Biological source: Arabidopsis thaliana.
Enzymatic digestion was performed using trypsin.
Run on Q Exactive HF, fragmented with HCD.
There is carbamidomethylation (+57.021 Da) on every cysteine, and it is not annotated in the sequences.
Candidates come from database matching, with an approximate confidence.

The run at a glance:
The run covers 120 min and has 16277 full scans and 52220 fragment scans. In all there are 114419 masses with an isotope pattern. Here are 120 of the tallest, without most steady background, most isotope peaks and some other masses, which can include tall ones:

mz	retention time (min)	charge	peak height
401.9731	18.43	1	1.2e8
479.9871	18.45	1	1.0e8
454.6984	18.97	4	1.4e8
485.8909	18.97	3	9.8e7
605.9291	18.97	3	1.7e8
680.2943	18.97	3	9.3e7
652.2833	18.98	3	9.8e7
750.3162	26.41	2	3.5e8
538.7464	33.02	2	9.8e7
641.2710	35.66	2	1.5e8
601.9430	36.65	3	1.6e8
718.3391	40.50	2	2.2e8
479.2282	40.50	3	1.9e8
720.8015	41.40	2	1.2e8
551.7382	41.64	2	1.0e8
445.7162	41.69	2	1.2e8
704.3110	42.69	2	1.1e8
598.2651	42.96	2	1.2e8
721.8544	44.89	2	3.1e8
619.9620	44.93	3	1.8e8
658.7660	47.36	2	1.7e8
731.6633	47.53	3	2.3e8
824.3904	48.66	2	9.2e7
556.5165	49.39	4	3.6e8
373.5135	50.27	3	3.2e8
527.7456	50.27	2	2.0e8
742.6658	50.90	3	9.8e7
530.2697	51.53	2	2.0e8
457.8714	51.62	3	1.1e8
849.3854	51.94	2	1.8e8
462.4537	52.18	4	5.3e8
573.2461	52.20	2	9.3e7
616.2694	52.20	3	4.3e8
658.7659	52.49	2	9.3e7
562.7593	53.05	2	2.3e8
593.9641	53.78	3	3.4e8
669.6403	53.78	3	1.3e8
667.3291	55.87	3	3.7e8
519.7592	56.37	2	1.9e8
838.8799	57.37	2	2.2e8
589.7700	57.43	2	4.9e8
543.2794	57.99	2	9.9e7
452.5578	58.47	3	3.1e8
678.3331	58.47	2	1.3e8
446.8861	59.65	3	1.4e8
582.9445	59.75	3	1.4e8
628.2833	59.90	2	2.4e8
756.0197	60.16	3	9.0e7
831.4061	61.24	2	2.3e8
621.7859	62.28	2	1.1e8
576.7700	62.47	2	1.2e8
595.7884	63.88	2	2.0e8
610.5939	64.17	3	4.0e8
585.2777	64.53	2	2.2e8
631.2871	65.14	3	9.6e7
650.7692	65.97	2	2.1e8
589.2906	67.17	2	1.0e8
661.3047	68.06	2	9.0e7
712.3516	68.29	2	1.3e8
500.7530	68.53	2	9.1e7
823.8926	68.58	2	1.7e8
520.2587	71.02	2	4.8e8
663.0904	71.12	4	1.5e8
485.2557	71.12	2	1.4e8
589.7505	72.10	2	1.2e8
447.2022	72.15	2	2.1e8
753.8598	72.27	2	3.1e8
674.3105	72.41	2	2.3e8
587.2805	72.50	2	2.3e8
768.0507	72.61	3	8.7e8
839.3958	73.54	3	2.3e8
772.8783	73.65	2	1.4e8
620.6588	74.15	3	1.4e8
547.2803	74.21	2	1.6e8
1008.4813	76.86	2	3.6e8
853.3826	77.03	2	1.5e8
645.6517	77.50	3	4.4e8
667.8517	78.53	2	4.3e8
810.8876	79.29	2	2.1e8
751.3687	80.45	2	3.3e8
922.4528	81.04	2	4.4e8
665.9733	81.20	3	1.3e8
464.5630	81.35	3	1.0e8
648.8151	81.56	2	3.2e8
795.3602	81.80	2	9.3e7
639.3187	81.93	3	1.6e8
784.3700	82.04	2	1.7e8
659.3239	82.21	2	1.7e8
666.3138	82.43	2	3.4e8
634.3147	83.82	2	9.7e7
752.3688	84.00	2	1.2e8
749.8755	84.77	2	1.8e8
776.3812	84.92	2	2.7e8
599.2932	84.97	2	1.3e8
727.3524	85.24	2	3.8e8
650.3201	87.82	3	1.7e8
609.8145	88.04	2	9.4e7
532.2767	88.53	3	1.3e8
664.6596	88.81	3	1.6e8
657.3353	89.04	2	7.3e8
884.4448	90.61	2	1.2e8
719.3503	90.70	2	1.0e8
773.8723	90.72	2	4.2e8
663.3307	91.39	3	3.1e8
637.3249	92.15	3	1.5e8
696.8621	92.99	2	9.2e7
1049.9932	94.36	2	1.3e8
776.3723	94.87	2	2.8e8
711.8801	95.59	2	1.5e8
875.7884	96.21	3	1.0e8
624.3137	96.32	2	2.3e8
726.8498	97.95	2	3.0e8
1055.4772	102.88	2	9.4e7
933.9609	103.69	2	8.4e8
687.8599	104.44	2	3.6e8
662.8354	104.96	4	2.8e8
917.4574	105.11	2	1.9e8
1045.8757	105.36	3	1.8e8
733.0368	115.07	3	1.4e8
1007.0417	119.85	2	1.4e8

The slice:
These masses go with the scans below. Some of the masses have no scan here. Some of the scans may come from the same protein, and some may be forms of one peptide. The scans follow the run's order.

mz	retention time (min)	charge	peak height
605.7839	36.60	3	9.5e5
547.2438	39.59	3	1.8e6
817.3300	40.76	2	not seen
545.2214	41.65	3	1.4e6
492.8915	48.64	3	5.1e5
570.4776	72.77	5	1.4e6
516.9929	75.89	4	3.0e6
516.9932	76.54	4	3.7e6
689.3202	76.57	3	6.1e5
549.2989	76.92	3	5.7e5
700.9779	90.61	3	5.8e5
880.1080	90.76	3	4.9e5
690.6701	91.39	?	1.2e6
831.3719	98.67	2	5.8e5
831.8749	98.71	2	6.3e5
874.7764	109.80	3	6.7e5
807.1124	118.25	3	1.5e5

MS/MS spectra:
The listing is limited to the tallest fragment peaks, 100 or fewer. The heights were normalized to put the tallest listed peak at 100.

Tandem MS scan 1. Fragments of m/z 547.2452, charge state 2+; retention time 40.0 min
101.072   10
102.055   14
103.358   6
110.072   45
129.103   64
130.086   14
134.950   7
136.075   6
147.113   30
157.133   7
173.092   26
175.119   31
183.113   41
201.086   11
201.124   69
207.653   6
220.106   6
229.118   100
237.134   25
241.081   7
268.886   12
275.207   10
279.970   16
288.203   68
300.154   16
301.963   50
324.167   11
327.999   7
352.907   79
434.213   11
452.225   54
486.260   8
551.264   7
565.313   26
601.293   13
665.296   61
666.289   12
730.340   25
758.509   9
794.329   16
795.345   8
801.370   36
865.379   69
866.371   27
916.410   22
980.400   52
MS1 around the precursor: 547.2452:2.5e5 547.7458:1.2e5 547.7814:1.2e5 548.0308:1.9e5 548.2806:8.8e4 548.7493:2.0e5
Plausible peptides:
1. LDAEDM[Oxidation]DLR: 99%
From: ADP-ribosylation factor GTPase-activating protein AGD4 (AGD4, Q9SMX5)
What each peak is: imm. E = 102.055; y(1)+ = 175.119; a(2)+ = 201.124; b(2)+ = 229.118; y(2)+ = 288.203; b(3)+ = 300.154; y(5)-CH4SO+ = 601.293; y(5)+ = 665.296; y(6)-CH4SO+ = 730.340; y(6)+ = 794.329; y(7)-CH4SO+ = 801.370; y(7)+ = 865.379; y(8)+ = 980.400

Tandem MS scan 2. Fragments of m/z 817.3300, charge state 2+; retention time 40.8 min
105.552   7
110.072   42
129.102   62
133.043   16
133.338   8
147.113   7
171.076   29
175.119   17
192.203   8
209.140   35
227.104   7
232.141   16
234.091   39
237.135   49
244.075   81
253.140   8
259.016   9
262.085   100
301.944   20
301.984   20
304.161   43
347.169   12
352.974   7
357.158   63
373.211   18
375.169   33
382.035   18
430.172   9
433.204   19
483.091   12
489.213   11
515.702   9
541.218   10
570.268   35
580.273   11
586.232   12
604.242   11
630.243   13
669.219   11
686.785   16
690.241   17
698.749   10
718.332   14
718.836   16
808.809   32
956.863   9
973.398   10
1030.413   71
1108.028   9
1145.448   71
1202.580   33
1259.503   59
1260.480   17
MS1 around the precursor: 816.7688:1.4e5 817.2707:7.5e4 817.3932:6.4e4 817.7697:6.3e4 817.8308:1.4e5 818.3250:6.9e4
Plausible peptides:
1. CTINN[Deamidated]GGCWHEER: 99%
From: Vacuolar-sorting receptor 4 (VSR4, Q56ZQ3) (or a close relative)
What each peak is: imm. H = 110.072; a(1)+ = 133.043; y(1)+ = 175.119; a(2)+ = 234.091; b(2)-H2O+ = 244.075; b(2)+ = 262.085; y(2)+ = 304.161; a(3)+ = 347.169; b(3)-H2O+ = 357.158; b(3)+ = 375.169; y(3)+ = 433.204; b(4)+ = 489.213; y(8)++ = 515.702; y(4)+ = 570.268; b(5)-H2O+ = 586.232; b(5)+ = 604.242; y(10)++ = 630.243; y(11)++ = 686.785; prec-NH3++ = 808.809; y(7)+ = 973.398; y(8)+ = 1030.413; y(9)+ = 1145.448; y(10)+ = 1259.503

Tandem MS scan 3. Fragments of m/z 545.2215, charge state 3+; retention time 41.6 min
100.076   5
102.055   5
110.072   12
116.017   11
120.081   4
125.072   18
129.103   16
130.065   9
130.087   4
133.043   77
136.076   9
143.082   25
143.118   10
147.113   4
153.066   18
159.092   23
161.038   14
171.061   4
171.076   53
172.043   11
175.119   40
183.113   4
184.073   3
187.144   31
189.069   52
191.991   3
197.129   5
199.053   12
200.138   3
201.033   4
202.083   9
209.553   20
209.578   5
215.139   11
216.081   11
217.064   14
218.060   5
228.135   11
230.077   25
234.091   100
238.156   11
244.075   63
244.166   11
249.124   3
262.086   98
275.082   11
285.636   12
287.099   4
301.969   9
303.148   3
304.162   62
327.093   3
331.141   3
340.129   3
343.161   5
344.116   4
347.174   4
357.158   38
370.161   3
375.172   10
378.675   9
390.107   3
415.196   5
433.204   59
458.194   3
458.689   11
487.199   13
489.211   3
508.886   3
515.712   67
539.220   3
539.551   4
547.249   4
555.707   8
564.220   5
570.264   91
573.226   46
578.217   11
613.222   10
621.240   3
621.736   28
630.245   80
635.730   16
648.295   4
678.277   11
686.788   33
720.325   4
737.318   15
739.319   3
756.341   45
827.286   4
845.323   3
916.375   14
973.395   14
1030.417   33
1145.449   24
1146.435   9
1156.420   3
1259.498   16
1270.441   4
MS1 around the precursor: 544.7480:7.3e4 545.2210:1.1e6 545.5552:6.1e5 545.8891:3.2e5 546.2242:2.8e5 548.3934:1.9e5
Same neutral mass as scan 2, at another charge. The peaks in common include scan 2's y(4)+, y(7)+, y(8)+, y(8)++, y(9)+, y(10)+, y(10)++ and y(11)++.
Plausible peptides:
1. CTINN[Deamidated]GGCWHEER: 99%
From: Vacuolar-sorting receptor 4 (VSR4, Q56ZQ3) (or a close relative)
What each peak is: imm. E = 102.055; imm. H = 110.072; a(1)+ = 133.043; imm. W = 159.092; y(1)+ = 175.119; int TI-CO = 187.144; int TI-H2O = 197.129; int IN-CO = 200.138; int NN[Deamidated]-CO = 202.083; int TI = 215.139; int GC = 218.060; int IN = 228.135; int NN[Deamidated] = 230.077; a(2)+ = 234.091; b(2)-H2O+ = 244.075; b(2)+ = 262.086; int GGC = 275.082; y(4)++ = 285.636; int NN[Deamidated]G = 287.099; y(2)+ = 304.162; int INN[Deamidated] = 343.161; a(3)+ = 347.174; b(3)-H2O+ = 357.158; y(5)-NH3++ = 370.161; b(3)+ = 375.172; y(5)++ = 378.675; int N[Deamidated]GGC = 390.107; y(3)-H2O+ = 415.196; y(3)+ = 433.204; y(11)+++ = 458.194; y(6)++ = 458.689; y(7)++ = 487.199; b(4)+ = 489.211; y(8)++ = 515.712; prec-H2O+++ = 539.220; prec-NH3+++ = 539.551; y(9)-H2O++ = 564.220; y(4)+ = 570.264; y(9)++ = 573.226; int CWHE = 613.222; y(10)-H2O++ = 621.240; y(10)-NH3++ = 621.736; y(10)++ = 630.245; y(11)-NH3++ = 678.277; y(11)++ = 686.788; y(12)++ = 737.318; y(5)-NH3+ = 739.319; y(5)+ = 756.341; y(6)+ = 916.375; y(7)+ = 973.395; y(8)+ = 1030.417; y(9)+ = 1145.449; y(10)+ = 1259.498

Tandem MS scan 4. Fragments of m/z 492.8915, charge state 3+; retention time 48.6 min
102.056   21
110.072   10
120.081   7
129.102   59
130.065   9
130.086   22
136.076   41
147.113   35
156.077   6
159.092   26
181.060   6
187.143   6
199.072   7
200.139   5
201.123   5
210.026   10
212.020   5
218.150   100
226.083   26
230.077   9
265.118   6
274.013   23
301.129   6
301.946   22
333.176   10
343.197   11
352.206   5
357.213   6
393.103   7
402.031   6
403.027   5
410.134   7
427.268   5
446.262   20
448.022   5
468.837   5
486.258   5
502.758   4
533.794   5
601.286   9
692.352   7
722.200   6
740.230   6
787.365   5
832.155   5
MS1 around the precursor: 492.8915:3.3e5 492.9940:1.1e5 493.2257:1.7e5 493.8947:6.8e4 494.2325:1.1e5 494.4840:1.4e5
Plausible peptides:
1. ENDNWDEKLDAK: 99%
From: Probable disease resistance protein At5g45490 (At5g45490, Q9FHI7)
What each peak is: a(1)+ = 102.056; y(1)-H2O+ = 129.102; y(1)-NH3+ = 130.086; y(1)+ = 147.113; imm. W = 159.092; y(2)-H2O+ = 200.139; y(2)-NH3+ = 201.123; y(2)+ = 218.150; b(2)-H2O+ = 226.083; int ND = 230.077; int NW = 301.129; y(3)+ = 333.176; y(6)-H2O++ = 343.197; y(6)++ = 352.206; int KLD = 357.213; y(4)+ = 446.262; int DEKL = 486.258; y(8)++ = 502.758

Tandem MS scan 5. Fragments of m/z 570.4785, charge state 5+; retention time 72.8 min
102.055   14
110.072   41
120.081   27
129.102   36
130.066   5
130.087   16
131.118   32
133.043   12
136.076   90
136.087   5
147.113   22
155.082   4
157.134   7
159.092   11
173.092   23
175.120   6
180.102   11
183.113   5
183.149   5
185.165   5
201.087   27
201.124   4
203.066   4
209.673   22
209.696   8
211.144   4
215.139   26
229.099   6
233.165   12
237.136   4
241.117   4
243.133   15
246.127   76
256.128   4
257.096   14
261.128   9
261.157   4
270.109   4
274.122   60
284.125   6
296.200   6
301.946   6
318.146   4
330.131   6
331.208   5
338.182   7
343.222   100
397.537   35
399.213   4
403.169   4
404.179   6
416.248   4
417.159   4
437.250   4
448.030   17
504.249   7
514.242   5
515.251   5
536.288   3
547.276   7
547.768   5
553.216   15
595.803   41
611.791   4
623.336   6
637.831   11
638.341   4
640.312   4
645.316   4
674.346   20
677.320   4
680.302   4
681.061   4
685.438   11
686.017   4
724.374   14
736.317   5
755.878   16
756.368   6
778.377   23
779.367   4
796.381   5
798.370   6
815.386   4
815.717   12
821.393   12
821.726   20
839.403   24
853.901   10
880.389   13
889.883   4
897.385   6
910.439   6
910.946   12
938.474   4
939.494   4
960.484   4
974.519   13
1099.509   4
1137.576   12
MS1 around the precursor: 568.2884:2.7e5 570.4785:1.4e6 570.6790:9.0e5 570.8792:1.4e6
Plausible peptides:
1. ICLEGGYHVLDESTHYSSDLRPTAK: 99%
From: FT-interacting protein 3 (FTIP3, Q9M2R0) (or a close relative)
What each peak is: imm. E = 102.055; imm. H = 110.072; y(1)-H2O+ = 129.102; y(1)-NH3+ = 130.087; imm. C(cam) = 133.043; imm. Y = 136.076; y(1)+ = 147.113; int TA-H2O = 155.082; int TA = 173.092; y(2)-NH3+ = 201.124; int SD = 203.066; int LE-CO = 215.139; int HV = 237.136; int LE = 243.133; a(2)+ = 246.127; b(2)+ = 274.122; y(6)++ = 343.222; y(4)+ = 416.248; b(9)++ = 515.251; y(11)++ = 637.831; y(17)+++ = 640.312; y(6)+ = 685.438; y(18)+++ = 686.017; y(21)+++ = 778.377; y(14)++ = 796.381; y(22)+++ = 821.393; y(22)+++ 13C = 821.726; y(15)++ = 853.901; y(16)++ = 910.439; y(16)++ 13C = 910.946; y(9)+ = 974.519; y(10)+ = 1137.576

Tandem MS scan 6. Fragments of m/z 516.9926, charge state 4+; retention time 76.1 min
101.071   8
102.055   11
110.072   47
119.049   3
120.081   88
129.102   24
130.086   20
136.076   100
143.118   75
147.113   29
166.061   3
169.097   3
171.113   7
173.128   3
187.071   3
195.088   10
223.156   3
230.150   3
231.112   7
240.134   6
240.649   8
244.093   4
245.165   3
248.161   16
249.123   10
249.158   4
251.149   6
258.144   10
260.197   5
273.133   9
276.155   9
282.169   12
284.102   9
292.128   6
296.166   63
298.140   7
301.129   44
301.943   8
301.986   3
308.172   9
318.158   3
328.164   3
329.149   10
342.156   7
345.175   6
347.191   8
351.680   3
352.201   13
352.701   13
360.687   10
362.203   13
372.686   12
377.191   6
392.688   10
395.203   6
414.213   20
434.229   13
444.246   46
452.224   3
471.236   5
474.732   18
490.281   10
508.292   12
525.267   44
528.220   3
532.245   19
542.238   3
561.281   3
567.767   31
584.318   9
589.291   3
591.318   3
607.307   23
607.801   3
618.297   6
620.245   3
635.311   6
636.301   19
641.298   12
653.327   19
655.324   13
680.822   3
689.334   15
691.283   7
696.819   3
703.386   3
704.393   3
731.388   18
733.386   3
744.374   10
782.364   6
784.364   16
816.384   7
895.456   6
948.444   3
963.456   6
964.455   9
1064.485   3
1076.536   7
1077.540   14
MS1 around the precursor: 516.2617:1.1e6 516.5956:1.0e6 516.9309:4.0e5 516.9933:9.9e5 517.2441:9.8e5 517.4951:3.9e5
Plausible peptides:
1. LGHSLM[Oxidation]EFADGFHYPAEK: 99%
From: Protein ROH1A (ROH1A, Q9CAK4)
What each peak is: imm. E = 102.055; imm. H = 110.072; imm. F = 120.081; y(1)-H2O+ = 129.102; y(1)-NH3+ = 130.086; imm. Y = 136.076; a(2)+ = 143.118; y(1)+ = 147.113; int PA = 169.097; b(2)+ = 171.113; int AD = 187.071; int GH = 195.088; int ADG = 244.093; y(2)-H2O+ = 258.144; int HY-CO = 273.133; y(2)+ = 276.155; int PAE = 298.140; int HY = 301.129; b(3)+ = 308.172; b(6)++ = 328.164; int GFH = 342.156; y(3)+ = 347.191; y(6)++ = 372.686; b(4)-H2O+ = 377.191; b(7)++ = 392.688; b(4)+ = 395.203; y(4)+ = 444.246; y(8)++ = 474.732; b(5)-H2O+ = 490.281; b(5)+ = 508.292; y(9)++ = 532.245; y(10)++ = 567.767; y(5)-H2O+ = 589.291; y(5)+ = 607.307; y(11)++ = 641.298; b(6)+ = 655.324; y(12)-H2O++ = 696.819; y(6)+ = 744.374; b(7)+ = 784.364
Likely also present: GLYHLFYQYNTK/3 at m/z 516.26, with y(2)+ = 248.161; y(3)+ = 362.203; b(4)+ = 471.236; y(4)+ = 525.267; b(5)+ = 584.318; y(5)+ = 653.327; b(6)+ = 731.388; y(6)+ = 816.384; y(7)+ = 963.456; y(8)+ = 1076.536

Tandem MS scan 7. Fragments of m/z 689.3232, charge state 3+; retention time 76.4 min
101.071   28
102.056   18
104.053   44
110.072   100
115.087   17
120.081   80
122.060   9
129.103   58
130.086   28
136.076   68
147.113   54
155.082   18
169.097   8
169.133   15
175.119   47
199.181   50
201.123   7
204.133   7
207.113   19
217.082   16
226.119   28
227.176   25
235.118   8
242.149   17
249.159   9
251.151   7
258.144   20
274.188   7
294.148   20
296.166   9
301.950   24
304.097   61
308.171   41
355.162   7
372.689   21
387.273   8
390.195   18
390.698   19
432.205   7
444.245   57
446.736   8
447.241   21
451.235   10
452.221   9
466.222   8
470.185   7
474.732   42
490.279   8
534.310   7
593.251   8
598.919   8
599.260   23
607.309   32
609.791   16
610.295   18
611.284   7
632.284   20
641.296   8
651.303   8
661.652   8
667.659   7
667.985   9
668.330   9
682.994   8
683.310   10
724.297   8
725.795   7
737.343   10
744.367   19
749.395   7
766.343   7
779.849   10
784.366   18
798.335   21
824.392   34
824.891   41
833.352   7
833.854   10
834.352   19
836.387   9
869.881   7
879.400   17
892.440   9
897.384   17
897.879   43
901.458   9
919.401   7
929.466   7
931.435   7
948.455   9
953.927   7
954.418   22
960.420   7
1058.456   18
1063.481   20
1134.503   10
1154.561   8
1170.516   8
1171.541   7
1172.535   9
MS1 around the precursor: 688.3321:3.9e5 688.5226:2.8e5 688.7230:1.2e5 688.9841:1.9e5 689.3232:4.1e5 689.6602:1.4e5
Plausible peptides:
1. LGHSLM[Oxidation]EFADGFHYPAEK at M+1: 99%
From: Protein ROH1A (ROH1A, Q9CAK4)
What each peak is: imm. E = 102.056; imm. M = 104.053; imm. H = 110.072; imm. F = 120.081; y(1)-H2O+ = 129.103; y(1)-NH3+ = 130.086; imm. Y = 136.076; y(1)+ = 147.113; y(2)-H2O+ = 258.144; b(3)+ = 308.171; y(6)++ = 372.689; y(4)+ = 444.245; b(8)++ = 466.222; y(8)++ = 474.732; b(5)-H2O+ = 490.279; y(5)+ = 607.309; y(16)+++ = 632.284; y(11)++ = 641.296; prec-CH4SO+++ = 667.659; prec-NH3+++ = 683.310; y(6)+ = 744.367; b(7)+ = 784.366; y(15)++ = 879.400; b(8)+ = 931.435; y(8)+ = 948.455; y(9)+ = 1063.481

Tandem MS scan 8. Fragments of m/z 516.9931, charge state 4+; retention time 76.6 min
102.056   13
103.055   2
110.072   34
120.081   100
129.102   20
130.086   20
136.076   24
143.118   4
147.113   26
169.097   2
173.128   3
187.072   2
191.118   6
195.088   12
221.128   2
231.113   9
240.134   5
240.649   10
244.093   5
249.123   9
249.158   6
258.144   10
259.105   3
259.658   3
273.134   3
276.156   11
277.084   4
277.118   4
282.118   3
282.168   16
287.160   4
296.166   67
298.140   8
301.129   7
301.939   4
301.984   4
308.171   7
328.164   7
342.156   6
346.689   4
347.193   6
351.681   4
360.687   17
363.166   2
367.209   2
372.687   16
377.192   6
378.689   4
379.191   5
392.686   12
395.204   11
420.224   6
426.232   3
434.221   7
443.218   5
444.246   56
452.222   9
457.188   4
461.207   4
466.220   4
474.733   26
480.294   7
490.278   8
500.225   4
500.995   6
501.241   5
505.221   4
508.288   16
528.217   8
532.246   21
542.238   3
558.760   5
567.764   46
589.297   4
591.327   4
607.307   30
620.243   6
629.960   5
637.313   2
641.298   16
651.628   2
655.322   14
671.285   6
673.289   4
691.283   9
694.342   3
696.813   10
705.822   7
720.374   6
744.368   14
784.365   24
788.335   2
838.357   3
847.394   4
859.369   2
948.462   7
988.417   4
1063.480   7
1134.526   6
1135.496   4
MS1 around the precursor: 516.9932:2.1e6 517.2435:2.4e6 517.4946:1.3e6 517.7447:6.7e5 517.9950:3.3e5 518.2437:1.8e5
The same precursor as scan 6. The peaks in common include scan 6's y(4)+, y(5)+, y(6)+, y(6)++, y(8)++, y(9)++, y(10)++ and y(11)++.
Plausible peptides:
1. LGHSLM[Oxidation]EFADGFHYPAEK: 99%
From: Protein ROH1A (ROH1A, Q9CAK4)
What each peak is: imm. E = 102.056; imm. H = 110.072; imm. F = 120.081; y(1)-H2O+ = 129.102; y(1)-NH3+ = 130.086; imm. Y = 136.076; a(2)+ = 143.118; y(1)+ = 147.113; int PA = 169.097; int AD = 187.072; int GH = 195.088; int ADG = 244.093; int EF-CO = 249.123; y(2)-H2O+ = 258.144; int EF-H2O = 259.105; int HY-CO = 273.134; y(2)+ = 276.156; int M[Oxidation]E = 277.084; int EF = 277.118; int GHS = 282.118; int PAE = 298.140; int HY = 301.129; b(3)+ = 308.171; b(6)++ = 328.164; int GFH = 342.156; y(3)+ = 347.193; a(4)+ = 367.209; y(6)++ = 372.687; b(4)-H2O+ = 377.192; b(7)++ = 392.686; b(4)+ = 395.204; y(4)-H2O+ = 426.232; y(4)+ = 444.246; b(8)++ = 466.220; y(8)++ = 474.733; a(5)+ = 480.294; b(5)-H2O+ = 490.278; prec-CH4SO++++ = 500.995; int GFHY = 505.221; b(5)+ = 508.288; y(9)++ = 532.246; y(10)-H2O++ = 558.760; y(10)++ = 567.764; y(5)-H2O+ = 589.297; b(6)-CH4SO+ = 591.327; y(5)+ = 607.307; b(6)-H2O+ = 637.313; y(11)++ = 641.298; b(6)+ = 655.322; y(12)-H2O++ = 696.813; y(12)++ = 705.822; y(6)+ = 744.368; b(7)+ = 784.365; y(8)+ = 948.462; y(9)+ = 1063.480; y(10)+ = 1134.526

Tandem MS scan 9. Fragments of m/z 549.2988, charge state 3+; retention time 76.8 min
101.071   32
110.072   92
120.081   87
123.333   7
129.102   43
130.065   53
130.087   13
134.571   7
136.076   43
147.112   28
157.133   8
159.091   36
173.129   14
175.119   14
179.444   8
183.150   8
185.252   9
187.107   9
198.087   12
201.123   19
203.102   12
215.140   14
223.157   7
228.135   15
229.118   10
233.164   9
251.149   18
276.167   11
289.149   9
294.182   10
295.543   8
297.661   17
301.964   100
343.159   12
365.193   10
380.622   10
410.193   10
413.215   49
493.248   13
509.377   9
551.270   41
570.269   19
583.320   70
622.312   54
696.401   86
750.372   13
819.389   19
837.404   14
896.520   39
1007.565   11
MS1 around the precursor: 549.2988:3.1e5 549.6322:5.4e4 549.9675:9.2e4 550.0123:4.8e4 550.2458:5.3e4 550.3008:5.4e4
Plausible peptides:
1. HLNWAQSLIGIHEK: 99%
From: Protein ROH1A (ROH1A, Q9CAK4)
What each peak is: imm. Q = 101.071; imm. H = 110.072; y(1)-H2O+ = 129.102; y(1)-NH3+ = 130.087; y(1)+ = 147.112; imm. W = 159.091; int SL-CO = 173.129; int SL = 201.123; a(2)+ = 223.157; int LN = 228.135; b(2)+ = 251.149; b(3)+ = 365.193; b(7)-H2O++ = 410.193; y(3)+ = 413.215; b(4)+ = 551.270; y(5)+ = 583.320; b(5)+ = 622.312; y(6)+ = 696.401; b(6)+ = 750.372; b(7)-H2O+ = 819.389; b(7)+ = 837.404; y(8)+ = 896.520; y(9)-NH3+ = 1007.565

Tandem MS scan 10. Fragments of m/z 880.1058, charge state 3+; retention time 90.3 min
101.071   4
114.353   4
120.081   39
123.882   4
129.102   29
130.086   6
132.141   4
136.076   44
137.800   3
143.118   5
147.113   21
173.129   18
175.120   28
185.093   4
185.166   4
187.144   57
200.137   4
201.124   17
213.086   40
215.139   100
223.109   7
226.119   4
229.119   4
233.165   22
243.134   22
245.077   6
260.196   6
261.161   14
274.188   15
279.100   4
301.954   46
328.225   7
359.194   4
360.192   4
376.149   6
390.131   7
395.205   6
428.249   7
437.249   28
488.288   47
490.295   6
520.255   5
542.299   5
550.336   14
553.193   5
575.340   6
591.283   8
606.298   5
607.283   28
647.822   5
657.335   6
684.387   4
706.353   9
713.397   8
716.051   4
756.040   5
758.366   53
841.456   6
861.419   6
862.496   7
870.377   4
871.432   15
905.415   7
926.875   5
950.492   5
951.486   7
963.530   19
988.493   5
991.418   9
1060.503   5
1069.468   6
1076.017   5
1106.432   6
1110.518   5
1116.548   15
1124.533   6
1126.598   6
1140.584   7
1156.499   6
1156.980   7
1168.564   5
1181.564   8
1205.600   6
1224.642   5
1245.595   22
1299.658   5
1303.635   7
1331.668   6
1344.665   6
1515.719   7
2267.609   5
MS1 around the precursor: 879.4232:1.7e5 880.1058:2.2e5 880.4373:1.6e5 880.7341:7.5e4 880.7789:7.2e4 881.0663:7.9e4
Plausible peptides:
1. LSGDKLTSTYDLVEQM[Oxidation]QYLYVR: 99%
From: FT-interacting protein 3 (FTIP3, Q9M2R0)
What each peak is: imm. Q = 101.071; imm. Y = 136.076; a(2)+ = 173.129; y(1)+ = 175.120; b(2)+ = 201.124; y(2)+ = 274.188; y(3)+ = 437.249; y(4)+ = 550.336; b(11)++ = 591.283; b(12)++ = 647.822; y(5)+ = 713.397; y(6)+ = 841.456; y(7)+ = 988.493; y(8)+ = 1116.548; b(11)+ = 1181.564; y(9)+ = 1245.595; y(10)+ = 1344.665

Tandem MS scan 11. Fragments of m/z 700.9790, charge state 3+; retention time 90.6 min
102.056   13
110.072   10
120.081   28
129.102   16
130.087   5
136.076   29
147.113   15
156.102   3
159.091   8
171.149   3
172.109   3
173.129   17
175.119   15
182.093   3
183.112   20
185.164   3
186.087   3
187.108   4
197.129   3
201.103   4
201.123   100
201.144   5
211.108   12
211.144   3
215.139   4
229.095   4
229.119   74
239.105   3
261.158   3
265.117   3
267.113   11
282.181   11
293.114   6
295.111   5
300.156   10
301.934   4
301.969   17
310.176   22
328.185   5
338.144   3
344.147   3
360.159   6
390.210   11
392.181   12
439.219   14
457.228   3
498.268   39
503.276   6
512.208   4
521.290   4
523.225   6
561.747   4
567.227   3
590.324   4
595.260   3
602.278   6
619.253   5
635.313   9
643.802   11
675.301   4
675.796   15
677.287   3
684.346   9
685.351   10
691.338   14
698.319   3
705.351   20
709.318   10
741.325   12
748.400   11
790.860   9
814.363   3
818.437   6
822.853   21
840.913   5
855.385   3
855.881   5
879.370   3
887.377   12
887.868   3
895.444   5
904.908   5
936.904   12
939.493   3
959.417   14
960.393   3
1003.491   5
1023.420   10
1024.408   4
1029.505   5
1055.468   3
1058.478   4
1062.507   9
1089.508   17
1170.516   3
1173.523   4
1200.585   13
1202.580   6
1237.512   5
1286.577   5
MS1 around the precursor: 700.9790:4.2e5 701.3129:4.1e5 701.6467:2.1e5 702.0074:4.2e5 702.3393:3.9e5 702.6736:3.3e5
Plausible peptides:
1. EVVEYMLDVGSHM[Oxidation]WSM[Oxidation]R: 99%
From: FT-interacting protein 3 (FTIP3, Q9M2R0) (or a close relative)
What each peak is: a(1)+ = 102.056; imm. H = 110.072; imm. Y = 136.076; imm. W = 159.091; y(1)+ = 175.119; a(2)+ = 201.123; b(2)-H2O+ = 211.108; b(2)+ = 229.119; int EY-CO = 265.117; int EY = 293.114; int YM = 295.111; b(3)-H2O+ = 310.176; b(3)+ = 328.185; int MLD = 360.159; int VEY = 392.181; b(4)-H2O+ = 439.219; b(4)+ = 457.228; y(8)++ = 512.208; int VEYM = 523.225; y(9)++ = 561.747; y(4)+ = 595.260; b(5)-H2O+ = 602.278; y(10)++ = 619.253; y(11)-CH4SO++ = 643.802; y(11)++ = 675.796; y(12)-CH4SO++ = 709.318; y(12)++ = 741.325; y(13)++ = 822.853; y(6)+ = 879.370; y(14)++ = 887.377; y(15)-CH4SO++ = 904.908; y(15)++ = 936.904; y(8)-CH4SO+ = 959.417; y(8)+ = 1023.420; y(9)-CH4SO+ = 1058.478; y(10)+ = 1237.512

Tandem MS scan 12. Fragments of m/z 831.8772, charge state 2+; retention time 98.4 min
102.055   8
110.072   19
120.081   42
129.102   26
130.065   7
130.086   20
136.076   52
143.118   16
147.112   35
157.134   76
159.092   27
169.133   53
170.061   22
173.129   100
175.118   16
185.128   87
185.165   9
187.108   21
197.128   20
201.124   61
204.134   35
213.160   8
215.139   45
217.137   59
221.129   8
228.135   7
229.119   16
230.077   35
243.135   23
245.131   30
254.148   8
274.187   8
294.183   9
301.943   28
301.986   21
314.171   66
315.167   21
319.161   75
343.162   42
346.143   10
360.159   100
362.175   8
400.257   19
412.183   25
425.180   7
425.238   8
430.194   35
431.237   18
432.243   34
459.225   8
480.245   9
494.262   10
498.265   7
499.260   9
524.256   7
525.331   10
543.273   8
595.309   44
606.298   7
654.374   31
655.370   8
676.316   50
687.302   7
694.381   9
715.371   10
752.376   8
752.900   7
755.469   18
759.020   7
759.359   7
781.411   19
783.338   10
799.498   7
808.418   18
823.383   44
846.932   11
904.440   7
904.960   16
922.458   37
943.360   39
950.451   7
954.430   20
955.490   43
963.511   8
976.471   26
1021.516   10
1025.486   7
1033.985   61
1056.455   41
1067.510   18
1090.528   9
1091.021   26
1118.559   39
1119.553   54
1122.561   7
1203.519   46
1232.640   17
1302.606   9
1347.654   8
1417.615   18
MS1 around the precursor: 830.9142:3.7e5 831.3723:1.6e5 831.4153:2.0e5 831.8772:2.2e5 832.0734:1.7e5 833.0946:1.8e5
Plausible peptides:
1. LMDVFLCCEAEFK at M+1: 99%
From: Protein ROH1A (ROH1A, Q9CAK4)
What each peak is: imm. E = 102.055; imm. F = 120.081; y(1)-H2O+ = 129.102; y(1)-NH3+ = 130.086; y(1)+ = 147.112; a(2)+ = 217.137; b(2)+ = 245.131; y(2)+ = 294.183; b(3)+ = 360.159; b(4)+ = 459.225; y(4)+ = 494.262; b(5)+ = 606.298; y(6)+ = 783.338; y(7)+ = 943.360; y(8)+ = 1056.455; y(9)+ = 1203.519; y(10)+ = 1302.606; y(11)+ = 1417.615

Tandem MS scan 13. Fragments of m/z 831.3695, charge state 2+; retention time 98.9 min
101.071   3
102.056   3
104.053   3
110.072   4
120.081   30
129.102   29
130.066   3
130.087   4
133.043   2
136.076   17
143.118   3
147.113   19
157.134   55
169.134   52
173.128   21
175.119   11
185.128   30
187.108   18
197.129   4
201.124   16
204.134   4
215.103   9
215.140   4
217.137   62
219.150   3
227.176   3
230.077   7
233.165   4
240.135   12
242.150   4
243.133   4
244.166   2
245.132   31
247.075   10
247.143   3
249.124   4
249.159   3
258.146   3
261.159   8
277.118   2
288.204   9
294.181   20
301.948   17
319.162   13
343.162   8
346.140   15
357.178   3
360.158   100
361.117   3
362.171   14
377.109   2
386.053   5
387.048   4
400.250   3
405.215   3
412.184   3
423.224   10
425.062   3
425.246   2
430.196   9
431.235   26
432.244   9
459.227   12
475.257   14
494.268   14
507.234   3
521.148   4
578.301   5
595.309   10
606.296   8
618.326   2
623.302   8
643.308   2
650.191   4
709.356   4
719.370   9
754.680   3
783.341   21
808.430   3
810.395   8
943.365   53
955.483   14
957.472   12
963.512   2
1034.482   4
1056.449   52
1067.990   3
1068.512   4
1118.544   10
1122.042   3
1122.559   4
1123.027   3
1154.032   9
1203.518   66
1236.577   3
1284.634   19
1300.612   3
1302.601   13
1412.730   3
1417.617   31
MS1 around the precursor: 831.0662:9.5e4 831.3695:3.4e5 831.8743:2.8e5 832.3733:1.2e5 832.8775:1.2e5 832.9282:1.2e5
Plausible peptides:
1. LMDVFLCCEAEFK: 99%
From: Protein ROH1A (ROH1A, Q9CAK4)
What each peak is: imm. E = 102.056; imm. M = 104.053; imm. F = 120.081; y(1)-H2O+ = 129.102; y(1)-NH3+ = 130.087; imm. C(cam) = 133.043; y(1)+ = 147.113; int DV-CO = 187.108; int DV = 215.103; a(2)+ = 217.137; int VF-CO = 219.150; int FL-CO = 233.165; b(2)+ = 245.132; int MD = 247.075; int VF = 247.143; int EF-CO = 249.124; int FL = 261.159; int EF = 277.118; y(2)+ = 294.181; int MDV = 346.140; b(3)+ = 360.158; int CEA = 361.117; int DVF = 362.171; y(3)-H2O+ = 405.215; y(3)+ = 423.224; a(4)+ = 431.235; b(4)+ = 459.227; int DVFL = 475.257; int CCEA = 521.148; a(5)+ = 578.301; b(5)+ = 606.296; y(5)+ = 623.302; y(6)+ = 783.341; y(7)+ = 943.365; y(8)+ = 1056.449; y(9)+ = 1203.518; y(11)+ = 1417.617

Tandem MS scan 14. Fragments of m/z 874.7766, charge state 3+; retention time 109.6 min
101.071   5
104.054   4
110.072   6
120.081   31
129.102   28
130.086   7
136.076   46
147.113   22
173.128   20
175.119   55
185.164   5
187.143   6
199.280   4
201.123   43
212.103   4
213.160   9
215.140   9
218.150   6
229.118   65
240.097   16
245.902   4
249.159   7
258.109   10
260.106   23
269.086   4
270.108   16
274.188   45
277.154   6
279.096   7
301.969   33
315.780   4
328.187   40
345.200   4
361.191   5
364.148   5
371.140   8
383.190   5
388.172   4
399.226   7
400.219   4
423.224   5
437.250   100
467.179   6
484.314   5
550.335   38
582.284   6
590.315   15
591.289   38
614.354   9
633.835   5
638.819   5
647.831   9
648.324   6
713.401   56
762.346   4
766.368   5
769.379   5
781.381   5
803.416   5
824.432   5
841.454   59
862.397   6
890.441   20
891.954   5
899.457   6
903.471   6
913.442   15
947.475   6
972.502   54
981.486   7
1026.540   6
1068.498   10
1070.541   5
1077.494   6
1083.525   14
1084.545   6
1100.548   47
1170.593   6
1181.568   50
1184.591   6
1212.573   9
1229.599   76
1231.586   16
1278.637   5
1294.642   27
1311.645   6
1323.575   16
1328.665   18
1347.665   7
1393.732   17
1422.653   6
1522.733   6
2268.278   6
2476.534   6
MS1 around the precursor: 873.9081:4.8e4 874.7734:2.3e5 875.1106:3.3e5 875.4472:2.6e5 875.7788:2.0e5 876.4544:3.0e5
Compared with scan 10, the neutral mass is about 15.99 Da lighter. Shared peaks include scan 10's b(11)++, b(12)++, y(1)+, y(2)+, y(3)+, y(4)+, y(5)+ and y(6)+. Shifted by that mass: scan 10's y(7)+ to 972.502, y(8)+ to 1100.548, y(9)+ to 1229.599, y(10)+ to 1328.665.
Plausible peptides:
1. LSGDKLTSTYDLVEQMQYLYVR: 99%
From: FT-interacting protein 3 (FTIP3, Q9M2R0)
What each peak is: imm. Q = 101.071; imm. M = 104.054; imm. Y = 136.076; a(2)+ = 173.128; y(1)+ = 175.119; int LV-CO = 185.164; int LT-CO = 187.143; b(2)+ = 201.123; int LV = 213.160; int LT = 215.140; int DL = 229.118; int EQ-H2O = 240.097; int YL-CO = 249.159; int EQ = 258.109; int QM = 260.106; y(2)+ = 274.188; int YL = 277.154; int YD = 279.096; int DLV = 328.187; y(3)+ = 437.250; int STYD = 467.179; y(4)+ = 550.335; b(11)-H2O++ = 582.284; b(11)++ = 591.289; b(6)+ = 614.354; b(12)-H2O++ = 638.819; b(12)++ = 647.831; y(5)+ = 713.401; y(6)-NH3+ = 824.432; y(6)+ = 841.454; b(9)+ = 903.471; y(7)+ = 972.502; y(8)-NH3+ = 1083.525; b(19)-H2O++ = 1084.545; y(8)+ = 1100.548; b(11)+ = 1181.568; y(9)-NH3+ = 1212.573; y(9)+ = 1229.599; b(12)+ = 1294.642; y(10)-NH3+ = 1311.645; y(10)+ = 1328.665; b(13)+ = 1393.732

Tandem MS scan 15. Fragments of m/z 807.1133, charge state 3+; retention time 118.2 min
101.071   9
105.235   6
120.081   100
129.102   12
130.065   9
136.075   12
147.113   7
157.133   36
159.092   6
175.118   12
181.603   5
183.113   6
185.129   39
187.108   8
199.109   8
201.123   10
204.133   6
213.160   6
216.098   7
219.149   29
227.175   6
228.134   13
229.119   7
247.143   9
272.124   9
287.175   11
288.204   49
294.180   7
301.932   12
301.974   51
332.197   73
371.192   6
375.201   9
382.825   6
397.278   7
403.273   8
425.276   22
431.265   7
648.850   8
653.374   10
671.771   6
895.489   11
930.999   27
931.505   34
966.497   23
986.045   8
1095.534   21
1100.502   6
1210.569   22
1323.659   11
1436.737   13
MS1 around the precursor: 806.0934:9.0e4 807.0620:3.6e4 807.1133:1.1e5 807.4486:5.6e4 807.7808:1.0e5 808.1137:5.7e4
Plausible peptides:
1. ALFVQPTLLLLDEPTN[Deamidated]HLDLR: 95%
From: ABC transporter F family member 4 (ABCF4, Q9M1H3)
What each peak is: imm. Q = 101.071; imm. F = 120.081; a(2)+ = 157.133; y(1)+ = 175.118; b(2)+ = 185.129; int PT = 199.109; int LD-CO = 201.123; int FV-CO = 219.149; int LL = 227.175; int VQ = 228.134; int LD = 229.119; int FV = 247.143; y(2)+ = 288.204; b(3)+ = 332.197; int FVQ = 375.201; int PTLL = 425.276; b(4)+ = 431.265; y(5)+ = 653.374; y(16)++ = 930.999; y(16)++ 13C = 931.505; y(8)+ = 966.497; y(17)-H2O++ = 986.045; y(9)+ = 1095.534; y(10)+ = 1210.569; y(11)+ = 1323.659; y(12)+ = 1436.737

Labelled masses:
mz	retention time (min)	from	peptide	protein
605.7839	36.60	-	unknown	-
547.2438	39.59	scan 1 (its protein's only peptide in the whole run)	LDAEDM[Oxidation]DLR	AGD4 (rests on one peptide)
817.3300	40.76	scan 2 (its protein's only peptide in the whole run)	CTINN[Deamidated]GGCWHEER	VSR4 (or a close relative) (rests on one peptide)
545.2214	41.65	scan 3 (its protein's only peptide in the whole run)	CTINN[Deamidated]GGCWHEER	VSR4 (or a close relative) (rests on one peptide)
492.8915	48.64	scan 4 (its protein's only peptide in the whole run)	ENDNWDEKLDAK	At5g45490 (rests on one peptide)
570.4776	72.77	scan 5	ICLEGGYHVLDESTHYSSDLRPTAK	FTIP3 (or a close relative)
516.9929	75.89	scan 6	LGHSLM[Oxidation]EFADGFHYPAEK	ROH1A
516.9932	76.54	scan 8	LGHSLM[Oxidation]EFADGFHYPAEK	ROH1A
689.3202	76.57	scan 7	LGHSLM[Oxidation]EFADGFHYPAEK at M+1	ROH1A
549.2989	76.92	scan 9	HLNWAQSLIGIHEK	ROH1A
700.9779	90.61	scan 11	EVVEYMLDVGSHM[Oxidation]WSM[Oxidation]R	FTIP3 (or a close relative)
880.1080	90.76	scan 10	LSGDKLTSTYDLVEQM[Oxidation]QYLYVR	FTIP3
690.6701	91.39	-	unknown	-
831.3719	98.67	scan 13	LMDVFLCCEAEFK	ROH1A
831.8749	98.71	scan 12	LMDVFLCCEAEFK at M+1	ROH1A
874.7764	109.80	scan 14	LSGDKLTSTYDLVEQMQYLYVR	FTIP3
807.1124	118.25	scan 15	ALFVQPTLLLLDEPTN[Deamidated]HLDLR	ABCF4

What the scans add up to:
- Scans 5, 10, 11 and 14: 3 peptides of FT-interacting protein 3 (FTIP3, Q9M2R0). These scans cover residues 23-44, 330-354 and 549-565 of its 773 residues. 2 of the peptides could also come from a close relative.
- Scans 6, 7, 8, 9, 12 and 13: 3 peptides of Protein ROH1A (ROH1A, Q9CAK4). These scans cover residues 81-93, 299-312 and 338-355 of its 415 residues.